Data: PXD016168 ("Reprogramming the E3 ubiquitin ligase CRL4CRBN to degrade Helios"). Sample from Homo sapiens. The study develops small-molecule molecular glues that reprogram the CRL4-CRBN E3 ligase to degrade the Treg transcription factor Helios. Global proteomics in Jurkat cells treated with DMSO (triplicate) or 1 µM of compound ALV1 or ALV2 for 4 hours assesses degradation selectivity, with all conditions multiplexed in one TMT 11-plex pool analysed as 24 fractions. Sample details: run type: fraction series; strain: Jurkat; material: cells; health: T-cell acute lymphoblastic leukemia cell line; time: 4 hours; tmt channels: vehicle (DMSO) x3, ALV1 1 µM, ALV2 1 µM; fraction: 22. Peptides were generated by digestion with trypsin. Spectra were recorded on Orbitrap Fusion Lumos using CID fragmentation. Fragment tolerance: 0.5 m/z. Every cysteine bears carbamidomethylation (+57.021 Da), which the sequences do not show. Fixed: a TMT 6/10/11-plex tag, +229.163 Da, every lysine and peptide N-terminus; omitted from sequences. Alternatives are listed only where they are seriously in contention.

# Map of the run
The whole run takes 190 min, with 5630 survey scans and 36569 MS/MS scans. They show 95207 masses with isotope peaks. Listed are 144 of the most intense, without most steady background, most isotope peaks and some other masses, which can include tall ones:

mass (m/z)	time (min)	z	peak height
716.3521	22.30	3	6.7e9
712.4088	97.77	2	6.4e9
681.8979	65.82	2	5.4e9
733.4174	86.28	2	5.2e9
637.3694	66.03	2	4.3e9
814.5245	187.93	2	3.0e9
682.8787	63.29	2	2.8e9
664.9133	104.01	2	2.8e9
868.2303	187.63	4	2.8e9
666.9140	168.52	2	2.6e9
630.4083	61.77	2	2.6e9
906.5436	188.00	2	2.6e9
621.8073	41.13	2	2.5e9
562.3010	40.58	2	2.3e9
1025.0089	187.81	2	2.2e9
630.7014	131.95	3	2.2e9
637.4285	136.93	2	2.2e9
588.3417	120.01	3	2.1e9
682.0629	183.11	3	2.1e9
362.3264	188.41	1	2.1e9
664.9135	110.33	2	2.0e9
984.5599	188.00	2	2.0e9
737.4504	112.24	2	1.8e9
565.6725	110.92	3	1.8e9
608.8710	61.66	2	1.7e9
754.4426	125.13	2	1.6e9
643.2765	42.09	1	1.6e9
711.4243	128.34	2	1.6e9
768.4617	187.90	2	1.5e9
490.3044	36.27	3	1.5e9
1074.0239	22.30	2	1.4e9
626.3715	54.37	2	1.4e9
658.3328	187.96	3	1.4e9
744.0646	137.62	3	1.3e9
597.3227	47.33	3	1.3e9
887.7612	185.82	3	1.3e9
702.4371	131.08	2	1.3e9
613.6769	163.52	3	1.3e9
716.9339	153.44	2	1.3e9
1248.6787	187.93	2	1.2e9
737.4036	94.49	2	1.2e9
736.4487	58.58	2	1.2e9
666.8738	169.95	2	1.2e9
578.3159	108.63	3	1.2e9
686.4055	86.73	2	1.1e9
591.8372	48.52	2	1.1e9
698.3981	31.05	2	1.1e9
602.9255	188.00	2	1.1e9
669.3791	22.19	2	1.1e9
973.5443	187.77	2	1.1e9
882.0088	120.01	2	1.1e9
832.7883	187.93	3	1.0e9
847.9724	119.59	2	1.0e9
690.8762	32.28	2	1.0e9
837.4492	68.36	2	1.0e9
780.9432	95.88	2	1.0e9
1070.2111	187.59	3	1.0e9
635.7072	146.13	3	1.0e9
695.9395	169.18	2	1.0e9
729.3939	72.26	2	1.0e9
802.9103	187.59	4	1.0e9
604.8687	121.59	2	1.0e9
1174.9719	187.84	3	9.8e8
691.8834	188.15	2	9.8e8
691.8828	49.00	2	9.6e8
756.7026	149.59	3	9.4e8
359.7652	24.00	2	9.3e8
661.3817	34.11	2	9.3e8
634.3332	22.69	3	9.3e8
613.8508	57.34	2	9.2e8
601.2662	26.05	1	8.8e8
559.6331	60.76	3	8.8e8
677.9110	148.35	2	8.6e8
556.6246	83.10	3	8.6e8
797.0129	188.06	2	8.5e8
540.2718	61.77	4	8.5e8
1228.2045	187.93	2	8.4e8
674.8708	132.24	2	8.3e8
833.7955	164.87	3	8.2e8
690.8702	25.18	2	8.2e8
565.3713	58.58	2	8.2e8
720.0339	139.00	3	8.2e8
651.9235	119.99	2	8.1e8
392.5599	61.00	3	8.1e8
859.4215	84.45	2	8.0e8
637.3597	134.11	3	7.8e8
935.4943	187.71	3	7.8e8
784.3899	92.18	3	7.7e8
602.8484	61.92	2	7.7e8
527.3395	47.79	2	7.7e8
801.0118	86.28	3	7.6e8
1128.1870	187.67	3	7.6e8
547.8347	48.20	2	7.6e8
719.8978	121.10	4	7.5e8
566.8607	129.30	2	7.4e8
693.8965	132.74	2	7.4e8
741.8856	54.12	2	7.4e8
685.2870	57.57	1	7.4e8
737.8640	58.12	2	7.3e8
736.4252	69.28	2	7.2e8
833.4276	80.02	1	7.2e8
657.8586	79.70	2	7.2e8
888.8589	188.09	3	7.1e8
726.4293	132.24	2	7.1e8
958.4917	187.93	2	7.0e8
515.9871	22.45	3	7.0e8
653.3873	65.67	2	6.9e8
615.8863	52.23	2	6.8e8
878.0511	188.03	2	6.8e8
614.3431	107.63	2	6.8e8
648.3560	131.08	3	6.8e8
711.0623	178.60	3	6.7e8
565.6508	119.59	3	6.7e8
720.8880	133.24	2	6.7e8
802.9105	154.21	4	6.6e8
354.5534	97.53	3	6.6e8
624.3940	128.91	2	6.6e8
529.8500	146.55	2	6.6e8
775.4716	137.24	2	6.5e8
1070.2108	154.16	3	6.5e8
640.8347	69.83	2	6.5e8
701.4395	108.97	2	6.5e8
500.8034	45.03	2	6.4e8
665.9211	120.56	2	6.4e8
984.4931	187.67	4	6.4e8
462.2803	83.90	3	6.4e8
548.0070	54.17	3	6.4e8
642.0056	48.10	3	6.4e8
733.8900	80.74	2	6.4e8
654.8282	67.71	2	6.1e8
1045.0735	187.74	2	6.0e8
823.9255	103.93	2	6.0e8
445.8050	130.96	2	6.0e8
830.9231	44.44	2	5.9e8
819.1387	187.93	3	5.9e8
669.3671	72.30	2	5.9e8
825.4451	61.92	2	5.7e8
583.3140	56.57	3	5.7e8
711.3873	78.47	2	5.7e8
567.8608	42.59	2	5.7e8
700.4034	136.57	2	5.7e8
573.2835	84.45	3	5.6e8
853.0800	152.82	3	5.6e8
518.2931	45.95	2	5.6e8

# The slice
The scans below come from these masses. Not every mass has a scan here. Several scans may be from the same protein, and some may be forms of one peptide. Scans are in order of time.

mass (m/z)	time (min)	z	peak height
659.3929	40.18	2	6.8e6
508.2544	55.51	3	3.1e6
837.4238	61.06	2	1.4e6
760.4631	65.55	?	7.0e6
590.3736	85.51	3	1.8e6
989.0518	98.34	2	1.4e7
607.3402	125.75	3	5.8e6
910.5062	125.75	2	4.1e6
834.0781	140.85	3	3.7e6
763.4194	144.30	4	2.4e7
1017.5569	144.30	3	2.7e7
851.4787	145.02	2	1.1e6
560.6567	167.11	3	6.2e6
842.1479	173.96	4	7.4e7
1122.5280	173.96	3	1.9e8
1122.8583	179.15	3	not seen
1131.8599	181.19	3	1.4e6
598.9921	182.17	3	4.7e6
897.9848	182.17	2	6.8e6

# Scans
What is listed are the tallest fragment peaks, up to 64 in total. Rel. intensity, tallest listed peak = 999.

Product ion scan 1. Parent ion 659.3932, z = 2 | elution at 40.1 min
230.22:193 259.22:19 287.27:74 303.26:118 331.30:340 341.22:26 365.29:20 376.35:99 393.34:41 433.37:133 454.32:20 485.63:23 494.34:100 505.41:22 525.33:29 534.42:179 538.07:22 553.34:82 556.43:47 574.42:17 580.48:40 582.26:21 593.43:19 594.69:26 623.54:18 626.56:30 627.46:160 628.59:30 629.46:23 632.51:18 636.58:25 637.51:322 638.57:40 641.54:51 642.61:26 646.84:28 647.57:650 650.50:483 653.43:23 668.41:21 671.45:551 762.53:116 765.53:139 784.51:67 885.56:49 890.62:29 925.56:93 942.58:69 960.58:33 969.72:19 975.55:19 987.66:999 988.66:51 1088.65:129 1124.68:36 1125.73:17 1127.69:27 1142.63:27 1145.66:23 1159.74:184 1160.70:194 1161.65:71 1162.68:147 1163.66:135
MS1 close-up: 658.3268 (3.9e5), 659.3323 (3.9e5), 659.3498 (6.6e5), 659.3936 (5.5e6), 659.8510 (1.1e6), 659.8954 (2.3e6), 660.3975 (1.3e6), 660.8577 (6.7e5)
Peak identities: {"a1": 303.26, "b1": 331.30, "y1": 376.35, "y2": 433.37, "y7^2+": 494.34, "y3": 534.42, "b3": 556.43, "y4": 647.57, "precursor-H2O^2+": 650.50, "b4-H2O": 653.43, "b4": 671.45, "y5": 762.53, "b5": 784.51, "b6": 885.56, "y6": 890.62, "b7-NH3": 925.56, "b7": 942.58, "y7-H2O": 969.72, "y7": 987.66, "y7 M+1": 988.66}
Hits:
#1 TPQDLTGK (very high)

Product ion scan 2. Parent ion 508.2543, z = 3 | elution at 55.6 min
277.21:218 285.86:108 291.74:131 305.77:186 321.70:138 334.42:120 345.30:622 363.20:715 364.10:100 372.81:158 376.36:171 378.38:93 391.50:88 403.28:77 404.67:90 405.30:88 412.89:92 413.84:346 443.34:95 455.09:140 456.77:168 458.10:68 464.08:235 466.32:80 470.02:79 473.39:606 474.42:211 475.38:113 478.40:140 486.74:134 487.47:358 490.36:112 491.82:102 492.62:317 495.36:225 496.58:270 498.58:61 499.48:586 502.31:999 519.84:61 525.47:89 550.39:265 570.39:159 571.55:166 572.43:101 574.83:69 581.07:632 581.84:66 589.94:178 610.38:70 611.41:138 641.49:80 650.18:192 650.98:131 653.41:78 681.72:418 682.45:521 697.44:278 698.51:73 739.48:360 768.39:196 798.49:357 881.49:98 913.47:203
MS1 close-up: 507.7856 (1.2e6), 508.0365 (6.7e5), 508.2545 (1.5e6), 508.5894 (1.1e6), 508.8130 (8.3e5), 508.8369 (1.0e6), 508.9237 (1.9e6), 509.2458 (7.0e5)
Peak identities: {"b3^2+": 305.77, "b1": 345.30, "b4^2+": 363.20, "y3": 403.28, "b5^2+": 413.84, "b2": 473.39, "b2 M+1": 474.42, "b6-H2O^2+": 478.40, "b6^2+": 487.47, "precursor-H2O^3+": 502.31, "y4": 550.39, "y9^2+": 589.94, "b3": 610.38, "y5": 697.44, "y5 M+1": 698.51, "y6": 798.49, "y7": 913.47}
Hits:
#1 DQHDTFFLRD (very high)

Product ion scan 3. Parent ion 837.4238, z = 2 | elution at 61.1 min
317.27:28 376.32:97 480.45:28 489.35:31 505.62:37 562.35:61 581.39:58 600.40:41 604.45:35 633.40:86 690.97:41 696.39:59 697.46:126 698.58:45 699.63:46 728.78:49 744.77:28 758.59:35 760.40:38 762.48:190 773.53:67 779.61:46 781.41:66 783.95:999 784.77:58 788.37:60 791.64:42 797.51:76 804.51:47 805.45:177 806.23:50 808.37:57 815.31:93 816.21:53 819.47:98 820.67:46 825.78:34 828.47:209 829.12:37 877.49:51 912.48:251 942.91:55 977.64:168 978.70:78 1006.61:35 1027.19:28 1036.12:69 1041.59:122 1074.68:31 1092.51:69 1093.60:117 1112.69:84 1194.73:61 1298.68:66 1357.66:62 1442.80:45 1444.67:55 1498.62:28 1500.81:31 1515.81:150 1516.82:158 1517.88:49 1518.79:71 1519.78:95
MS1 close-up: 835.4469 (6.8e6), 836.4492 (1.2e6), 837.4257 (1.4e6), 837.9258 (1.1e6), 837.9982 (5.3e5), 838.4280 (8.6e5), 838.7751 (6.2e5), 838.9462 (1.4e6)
Peak identities: {"b1": 317.27, "y1": 376.32, "b2": 480.45, "y2": 562.35, "b3": 581.39, "y3": 633.40, "y4": 762.48, "b5": 797.51, "precursor-H2O^2+": 828.47, "y5": 877.49, "b6": 912.48, "y6": 1006.61, "b7": 1041.59, "y7": 1093.60, "b8": 1112.69, "y8": 1194.73, "b9": 1298.68, "y9": 1357.66}
Hits:
#1 SYTSEDEAWK (very high)

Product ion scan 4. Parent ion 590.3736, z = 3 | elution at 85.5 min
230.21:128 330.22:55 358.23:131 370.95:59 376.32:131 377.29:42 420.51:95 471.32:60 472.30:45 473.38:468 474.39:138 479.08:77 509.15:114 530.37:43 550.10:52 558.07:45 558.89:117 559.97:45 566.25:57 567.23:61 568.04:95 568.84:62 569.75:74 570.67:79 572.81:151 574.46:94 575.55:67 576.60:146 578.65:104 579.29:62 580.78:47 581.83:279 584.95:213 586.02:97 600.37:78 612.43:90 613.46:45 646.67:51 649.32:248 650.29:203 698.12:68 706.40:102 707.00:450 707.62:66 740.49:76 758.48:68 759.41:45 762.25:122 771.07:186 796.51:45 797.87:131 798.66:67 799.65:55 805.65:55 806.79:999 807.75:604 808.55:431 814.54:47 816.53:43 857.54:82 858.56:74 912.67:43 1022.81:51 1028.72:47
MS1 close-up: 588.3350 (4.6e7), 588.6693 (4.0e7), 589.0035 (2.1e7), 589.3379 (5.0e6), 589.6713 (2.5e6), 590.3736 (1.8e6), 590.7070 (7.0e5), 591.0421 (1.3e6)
Peak identities: {"a1": 330.22, "b1": 358.23, "y1": 376.32, "y1 M+1": 377.29, "b6-H2O^2+": 420.51, "b2": 471.32, "y2": 473.38, "y2 M+1": 474.39, "y8^2+": 550.10, "y9-H2O^2+": 576.60, "b3": 600.37, "y3-NH3": 612.43, "y3-NH3 M+1": 613.46, "b10^2+": 649.32, "y11^2+": 706.40, "b5-H2O": 740.49, "b5": 758.48, "y5-NH3": 796.51, "b6": 857.54, "y6": 912.67}
Hits:
#1 QIEASVVAIRPK (very high)

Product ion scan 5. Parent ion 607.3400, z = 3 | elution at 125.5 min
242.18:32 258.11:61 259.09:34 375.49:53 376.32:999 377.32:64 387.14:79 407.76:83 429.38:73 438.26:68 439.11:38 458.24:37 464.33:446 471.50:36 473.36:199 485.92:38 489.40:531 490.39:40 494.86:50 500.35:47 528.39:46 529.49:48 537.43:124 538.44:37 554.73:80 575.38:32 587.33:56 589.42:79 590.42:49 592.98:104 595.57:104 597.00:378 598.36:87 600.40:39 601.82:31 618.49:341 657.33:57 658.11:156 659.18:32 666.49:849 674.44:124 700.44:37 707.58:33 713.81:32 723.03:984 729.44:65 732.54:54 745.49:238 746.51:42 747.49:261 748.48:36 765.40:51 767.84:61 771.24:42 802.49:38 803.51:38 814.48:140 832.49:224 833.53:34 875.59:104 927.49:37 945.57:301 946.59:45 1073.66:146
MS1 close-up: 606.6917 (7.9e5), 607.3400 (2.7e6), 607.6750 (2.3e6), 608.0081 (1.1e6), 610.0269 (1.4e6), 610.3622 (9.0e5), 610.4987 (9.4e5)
Peak identities: {"y1": 376.32, "y1 M+1": 377.32, "b6-H2O^2+": 407.76, "b7-H2O^2+": 464.33, "b7^2+": 473.36, "y2": 489.40, "y2 M+1": 490.39, "y6^2+": 494.86, "b8^2+": 537.43, "b9-H2O^2+": 592.98, "y3": 618.49, "b10^2+": 666.49, "b4": 674.44, "b11^2+": 723.03, "b5": 745.49, "b5 M+1": 746.51, "y4": 747.49, "y4 M+1": 748.48, "b6-H2O": 814.48, "b6": 832.49, "b6 M+1": 833.53, "y5": 875.59, "b7": 945.57, "b7 M+1": 946.59, "b8": 1073.66}
Hits:
#1 DTDIASLQEELK (very high)

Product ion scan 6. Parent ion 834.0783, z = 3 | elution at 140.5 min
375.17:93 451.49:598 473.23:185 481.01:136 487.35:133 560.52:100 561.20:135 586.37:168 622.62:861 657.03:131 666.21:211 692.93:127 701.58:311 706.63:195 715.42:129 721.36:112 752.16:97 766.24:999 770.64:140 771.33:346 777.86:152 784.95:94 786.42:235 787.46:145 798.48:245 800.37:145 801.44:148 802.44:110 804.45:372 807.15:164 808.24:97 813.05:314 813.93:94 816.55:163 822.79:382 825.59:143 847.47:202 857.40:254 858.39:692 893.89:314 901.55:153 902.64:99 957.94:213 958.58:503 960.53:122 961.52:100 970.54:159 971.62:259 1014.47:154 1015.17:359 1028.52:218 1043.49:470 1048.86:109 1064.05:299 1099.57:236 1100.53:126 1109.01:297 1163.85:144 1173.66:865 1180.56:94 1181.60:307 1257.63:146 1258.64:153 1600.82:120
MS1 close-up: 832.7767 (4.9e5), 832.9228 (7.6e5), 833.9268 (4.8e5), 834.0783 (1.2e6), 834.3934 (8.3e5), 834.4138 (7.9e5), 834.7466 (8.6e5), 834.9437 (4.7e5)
Peak identities: {"b6^2+": 451.49, "y4": 473.23, "y5": 586.37, "b10^2+": 622.62, "b11-H2O^2+": 657.03, "b11^2+": 666.21, "b12^2+": 701.58, "y6": 715.42, "b13^2+": 766.24, "y7": 786.42, "y7 M+1": 787.46, "y16^2+": 800.37, "b14^2+": 822.79, "y8": 857.40, "b16^2+": 893.89, "b6 or y18^2+": 901.55, "b17^2+": 957.94, "b7": 958.58, "y9": 970.54, "b18^2+": 1014.47, "b19^2+": 1043.49, "y10": 1099.57, "y10 M+1": 1100.53, "b20^2+": 1109.01, "y12": 1257.63}
Hits:
#1 RLEASDGGLDSAELAAELGMEH (very high)

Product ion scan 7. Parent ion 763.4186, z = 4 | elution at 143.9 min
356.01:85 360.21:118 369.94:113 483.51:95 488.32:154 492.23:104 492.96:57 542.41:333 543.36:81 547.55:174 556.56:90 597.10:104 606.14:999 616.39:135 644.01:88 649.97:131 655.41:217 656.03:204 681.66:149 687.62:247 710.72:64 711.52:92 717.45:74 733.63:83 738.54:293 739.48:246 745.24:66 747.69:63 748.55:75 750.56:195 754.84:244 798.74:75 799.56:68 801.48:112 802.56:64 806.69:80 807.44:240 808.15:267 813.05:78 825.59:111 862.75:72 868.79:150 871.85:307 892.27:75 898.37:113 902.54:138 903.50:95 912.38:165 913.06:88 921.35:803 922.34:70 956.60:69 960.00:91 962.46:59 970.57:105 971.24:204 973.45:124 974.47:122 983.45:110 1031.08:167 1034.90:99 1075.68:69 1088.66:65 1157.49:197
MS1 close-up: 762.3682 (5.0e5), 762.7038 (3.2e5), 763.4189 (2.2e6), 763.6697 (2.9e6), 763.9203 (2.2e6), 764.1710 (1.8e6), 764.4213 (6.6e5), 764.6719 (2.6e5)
Peak identities: {"y3": 360.21, "y4": 488.32, "b3": 542.41, "b3 M+1": 543.36, "b10^2+": 606.14, "y5": 616.39, "b5": 738.54, "y7": 801.48, "y7 M+1": 802.56, "y15^2+": 807.44, "b6": 825.59, "b15^2+": 868.79, "y16^2+": 871.85, "y8": 902.54, "y8 M+1": 903.50, "y17^2+": 921.35, "y9-NH3": 956.60, "y18^2+": 970.57, "y9": 973.45, "y19^2+": 1034.90, "y22^2+": 1157.49}
Hits:
#1 LAQPVSGTQVVQGQIQTLATNAQQGQR (very high)

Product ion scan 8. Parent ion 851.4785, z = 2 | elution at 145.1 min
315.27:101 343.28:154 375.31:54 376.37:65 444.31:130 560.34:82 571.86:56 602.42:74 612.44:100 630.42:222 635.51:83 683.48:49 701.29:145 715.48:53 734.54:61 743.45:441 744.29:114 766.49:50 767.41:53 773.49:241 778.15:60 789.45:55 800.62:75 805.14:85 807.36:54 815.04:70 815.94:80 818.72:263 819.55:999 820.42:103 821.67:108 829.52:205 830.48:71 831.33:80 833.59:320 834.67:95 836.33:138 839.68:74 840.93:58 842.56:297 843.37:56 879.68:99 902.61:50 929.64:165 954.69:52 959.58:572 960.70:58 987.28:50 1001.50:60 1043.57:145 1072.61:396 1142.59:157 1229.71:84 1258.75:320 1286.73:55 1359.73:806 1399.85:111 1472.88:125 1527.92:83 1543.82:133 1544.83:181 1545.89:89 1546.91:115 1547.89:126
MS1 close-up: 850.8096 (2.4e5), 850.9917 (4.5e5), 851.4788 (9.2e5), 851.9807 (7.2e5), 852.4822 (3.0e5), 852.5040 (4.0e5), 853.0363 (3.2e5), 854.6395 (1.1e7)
Peak identities: {"a1": 315.27, "b1": 343.28, "b2": 444.31, "y5": 560.34, "a3": 602.42, "b3-H2O": 612.44, "b3": 630.42, "a4": 715.48, "b4": 743.45, "b4 M+1": 744.29, "y7": 773.49, "b5": 800.62, "precursor-H2O^2+": 842.56, "y8": 902.61, "b6": 929.64, "y9": 959.58, "y9 M+1": 960.70, "b7": 1043.57, "y10": 1072.61, "b8": 1142.59, "b9": 1229.71, "y11": 1258.75, "b10": 1286.73, "y12": 1359.73, "b11": 1399.85, "b12": 1527.92}
Hits:
#1 ITWIGENVSGLQR (very high)

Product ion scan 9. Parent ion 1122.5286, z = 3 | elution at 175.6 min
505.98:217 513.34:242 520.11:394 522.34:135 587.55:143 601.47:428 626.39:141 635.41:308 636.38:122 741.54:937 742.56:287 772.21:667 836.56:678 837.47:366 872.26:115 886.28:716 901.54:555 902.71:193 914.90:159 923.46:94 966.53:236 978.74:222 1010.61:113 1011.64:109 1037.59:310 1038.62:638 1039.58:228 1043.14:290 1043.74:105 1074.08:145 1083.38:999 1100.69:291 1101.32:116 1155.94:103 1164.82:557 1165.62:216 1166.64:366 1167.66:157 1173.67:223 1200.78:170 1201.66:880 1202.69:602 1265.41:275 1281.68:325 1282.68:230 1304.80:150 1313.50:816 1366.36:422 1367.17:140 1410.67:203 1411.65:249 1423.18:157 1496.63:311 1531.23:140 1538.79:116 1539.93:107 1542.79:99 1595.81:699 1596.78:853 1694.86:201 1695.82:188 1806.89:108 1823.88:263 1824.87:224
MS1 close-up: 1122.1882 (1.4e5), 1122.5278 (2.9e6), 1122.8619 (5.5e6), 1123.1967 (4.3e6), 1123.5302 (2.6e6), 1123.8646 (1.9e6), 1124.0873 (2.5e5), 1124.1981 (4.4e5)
Peak identities: {"b3": 513.34, "b7^2+": 520.11, "y4": 522.34, "b8^2+": 601.47, "b4": 626.39, "y5": 635.41, "y5 M+1": 636.38, "b5": 741.54, "b5 M+1": 742.56, "b11^2+": 772.21, "b12^2+": 836.56, "y7": 837.47, "b13^2+": 886.28, "b6": 901.54, "b6 M+1": 902.71, "y8": 966.53, "b15^2+": 978.74, "a7": 1010.61, "y9": 1037.59, "b7": 1038.62, "b7 M+1": 1039.58, "b16^2+": 1043.14, "y19-H2O^2+": 1074.08, "y19^2+": 1083.38, "b17^2+": 1100.69, "y20^2+": 1164.82, "y10": 1166.64, "y10 M+1": 1167.66, "a8": 1173.67, "b19^2+": 1200.78, "b8": 1201.66, "b8 M+1": 1202.69, "b20^2+": 1265.41, "y11": 1281.68, "y11 M+1": 1282.68, "y22^2+": 1313.50, "b22^2+": 1366.36, "y12": 1410.67, "b24^2+": 1496.63, "y13": 1538.79, "b11": 1542.79, "y14": 1595.81, "y15": 1694.86, "y15 M+1": 1695.82, "y16-NH3": 1806.89, "y16": 1823.88, "y16 M+1": 1824.87}
Hits:
#1 ALVLDCHYPEDEVGQEDEAESDIFSIR (very high)

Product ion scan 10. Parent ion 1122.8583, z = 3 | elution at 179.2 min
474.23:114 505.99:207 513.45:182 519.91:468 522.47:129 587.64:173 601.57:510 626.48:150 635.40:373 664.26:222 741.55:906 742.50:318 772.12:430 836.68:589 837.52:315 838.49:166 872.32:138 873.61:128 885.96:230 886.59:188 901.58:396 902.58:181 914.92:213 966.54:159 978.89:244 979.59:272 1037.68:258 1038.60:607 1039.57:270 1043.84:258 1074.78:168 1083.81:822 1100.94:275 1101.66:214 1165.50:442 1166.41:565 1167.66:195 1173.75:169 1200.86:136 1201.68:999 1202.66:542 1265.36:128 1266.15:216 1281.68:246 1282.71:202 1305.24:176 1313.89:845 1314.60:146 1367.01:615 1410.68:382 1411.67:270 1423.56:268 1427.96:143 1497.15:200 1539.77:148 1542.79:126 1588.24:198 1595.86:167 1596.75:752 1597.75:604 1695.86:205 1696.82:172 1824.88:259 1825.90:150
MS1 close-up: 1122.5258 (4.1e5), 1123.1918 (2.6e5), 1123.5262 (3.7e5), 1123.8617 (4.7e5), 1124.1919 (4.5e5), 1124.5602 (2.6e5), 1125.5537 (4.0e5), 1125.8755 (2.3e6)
Relative to scan 9, the neutral mass is about 0.99 Da heavier. The peaks in common include that scan's y5, y7, y8, y9, y11, y12, y19^2+ and y22^2+.
Peak identities: {"b3": 513.45, "b7^2+": 519.91, "y4": 522.47, "b8^2+": 601.57, "b4": 626.48, "y5": 635.40, "b5": 741.55, "b5 M+1": 742.50, "b11^2+": 772.12, "b12^2+": 836.68, "y7": 837.52, "y7 M+1": 838.49, "b13^2+": 885.96, "b6": 901.58, "b6 M+1": 902.58, "y8": 966.54, "b15^2+": 978.89, "y9": 1037.68, "b7": 1038.60, "b7 M+1": 1039.57, "b16^2+": 1043.84, "y19^2+": 1083.81, "b17^2+": 1100.94, "b18^2+ or y20^2+": 1165.50, "b8": 1201.68, "b8 M+1": 1202.66, "y11": 1281.68, "y11 M+1": 1282.71, "y22^2+": 1313.89, "b22^2+": 1367.01, "y12": 1410.68, "y12 M+1": 1411.67, "b23^2+": 1423.56, "y24^2+ or b10": 1427.96, "b24^2+": 1497.15, "y13": 1539.77, "b11": 1542.79, "y14 or b26^2+": 1596.75, "y15": 1695.86, "y15 M+1": 1696.82, "y16": 1824.88, "y16 M+1": 1825.90}
Hits:
#1 ALVLDCHYPEDEVGQ(deam)EDEAESDIFSIR (high)

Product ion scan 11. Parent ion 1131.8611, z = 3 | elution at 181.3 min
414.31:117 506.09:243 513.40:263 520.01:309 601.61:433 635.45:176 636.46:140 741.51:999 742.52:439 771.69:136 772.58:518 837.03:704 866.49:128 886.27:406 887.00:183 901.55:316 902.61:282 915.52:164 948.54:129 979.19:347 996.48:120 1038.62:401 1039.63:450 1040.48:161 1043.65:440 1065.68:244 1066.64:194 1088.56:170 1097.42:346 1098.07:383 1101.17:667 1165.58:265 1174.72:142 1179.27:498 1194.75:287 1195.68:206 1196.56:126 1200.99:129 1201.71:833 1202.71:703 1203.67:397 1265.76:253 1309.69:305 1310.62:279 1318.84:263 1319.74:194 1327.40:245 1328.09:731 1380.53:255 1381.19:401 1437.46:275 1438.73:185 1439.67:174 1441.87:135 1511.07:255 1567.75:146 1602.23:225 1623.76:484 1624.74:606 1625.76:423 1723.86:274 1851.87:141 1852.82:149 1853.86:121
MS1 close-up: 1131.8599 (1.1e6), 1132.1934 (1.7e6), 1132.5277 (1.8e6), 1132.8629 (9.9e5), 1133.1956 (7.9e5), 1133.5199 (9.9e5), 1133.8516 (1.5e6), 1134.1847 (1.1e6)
Against scan 9, this peptide measures about 28.00 Da heavier. Recurring here: scan 9's b6, b7, b7^2+, b8, b8^2+, b13^2+, b19^2+ and y5. Moved by the same mass, divided by the ion's charge: scan 9's b22^2+ to 1380.53, y9 to 1065.68, y10 to 1194.75, y11 to 1309.69, y12 to 1438.73.
Peak identities: {"b2": 414.31, "b3": 513.40, "b7^2+": 520.01, "b8^2+": 601.61, "y5": 635.45, "b5": 741.51, "b5 M+1": 742.52, "b13^2+": 886.27, "b6": 901.55, "b7": 1038.62, "y9": 1065.68, "y9 M+1": 1066.64, "y19^2+": 1097.42, "y10": 1194.75, "y10 M+1": 1195.68, "b19^2+": 1200.99, "b8": 1201.71, "b8 M+1": 1202.71, "y11": 1309.69, "y11 M+1": 1310.62, "y22^2+": 1327.40, "b22^2+": 1380.53, "y12": 1438.73, "y12 M+1": 1439.67, "y14": 1623.76, "y14 M+1": 1624.74, "y16": 1851.87, "y16 M+1": 1852.82}
Hits:
#1 ALVLDCHYPEDEVGQEDEAES(fo)DIFSIR (moderate)

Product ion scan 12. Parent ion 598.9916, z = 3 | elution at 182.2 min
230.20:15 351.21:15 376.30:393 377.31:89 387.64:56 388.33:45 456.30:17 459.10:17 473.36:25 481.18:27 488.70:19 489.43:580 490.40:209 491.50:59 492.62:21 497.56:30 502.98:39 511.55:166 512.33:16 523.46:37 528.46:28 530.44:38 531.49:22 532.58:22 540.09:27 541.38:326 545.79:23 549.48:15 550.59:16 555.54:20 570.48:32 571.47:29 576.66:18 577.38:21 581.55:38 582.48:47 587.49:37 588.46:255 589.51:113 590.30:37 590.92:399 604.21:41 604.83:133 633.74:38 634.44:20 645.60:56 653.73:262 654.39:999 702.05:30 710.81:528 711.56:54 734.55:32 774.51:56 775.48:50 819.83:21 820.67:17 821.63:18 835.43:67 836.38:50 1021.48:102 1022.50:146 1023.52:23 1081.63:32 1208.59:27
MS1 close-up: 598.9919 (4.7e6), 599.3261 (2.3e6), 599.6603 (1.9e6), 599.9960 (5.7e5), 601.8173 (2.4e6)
Peak identities: {"y1": 376.30, "y1 M+1": 377.31, "b2": 388.33, "y2": 489.43, "y2 M+1": 490.40, "b7^2+": 511.55, "y3-H2O": 570.48, "y7^2+": 581.55, "y3": 588.46, "y3 M+1": 589.51, "b8^2+": 604.21, "b9^2+": 653.73, "b10^2+": 710.81, "y4": 774.51, "b6": 835.43, "b7": 1021.48}
Hits:
#1 TGMDSNWWVLK (very high)

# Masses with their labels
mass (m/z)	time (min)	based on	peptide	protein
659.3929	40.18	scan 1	TPQDLTGK	TAF1L (or a close relative)
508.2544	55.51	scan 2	DQHDTFFLRD	FARSA
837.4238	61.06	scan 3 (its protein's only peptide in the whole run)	SYTSEDEAWK	GRHL1 (or a close relative) (rests on one peptide)
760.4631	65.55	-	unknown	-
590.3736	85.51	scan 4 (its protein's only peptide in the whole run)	QIEASVVAIRPK	TRO (rests on one peptide)
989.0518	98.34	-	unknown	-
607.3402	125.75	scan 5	DTDIASLQEELK	SLMAP
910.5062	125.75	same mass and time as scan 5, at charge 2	DTDIASLQEELK	SLMAP
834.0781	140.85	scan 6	RLEASDGGLDSAELAAELGMEH	FARSA
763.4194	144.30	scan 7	LAQPVSGTQVVQGQIQTLATNAQQGQR	NFYC
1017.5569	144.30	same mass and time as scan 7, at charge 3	LAQPVSGTQVVQGQIQTLATNAQQGQR	NFYC
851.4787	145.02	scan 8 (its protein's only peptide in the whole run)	ITWIGENVSGLQR	COTL1 (rests on one peptide)
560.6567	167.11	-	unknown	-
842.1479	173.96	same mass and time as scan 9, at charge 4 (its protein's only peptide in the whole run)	ALVLDCHYPEDEVGQEDEAESDIFSIR	C1QBP (rests on one peptide)
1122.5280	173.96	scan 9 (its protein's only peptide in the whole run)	ALVLDCHYPEDEVGQEDEAESDIFSIR	C1QBP (rests on one peptide)
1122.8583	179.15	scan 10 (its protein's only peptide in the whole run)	ALVLDCHYPEDEVGQ(deam)EDEAESDIFSIR	C1QBP (rests on one peptide)
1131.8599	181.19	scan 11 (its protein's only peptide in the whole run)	ALVLDCHYPEDEVGQEDEAES(fo)DIFSIR (uncertain)	C1QBP, if the peptide is right (rests on one peptide)
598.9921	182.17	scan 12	TGMDSNWWVLK	TAF1L (or a close relative)
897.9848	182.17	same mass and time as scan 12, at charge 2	TGMDSNWWVLK	TAF1L (or a close relative)

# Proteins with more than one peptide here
- Scans 1 and 12: 2 peptides of Transcription initiation factor TFIID subunit 1-like (TAF1L, Q8IZX4). These scans cover residues 686-693 and 874-884 of its 1826 residues. Each could also come from a close relative.
- Scans 2 and 6: 2 peptides of Phenylalanine--tRNA ligase alpha subunit (FARSA, Q9Y285). These scans cover residues 13-34 and 272-281 of its 508 residues.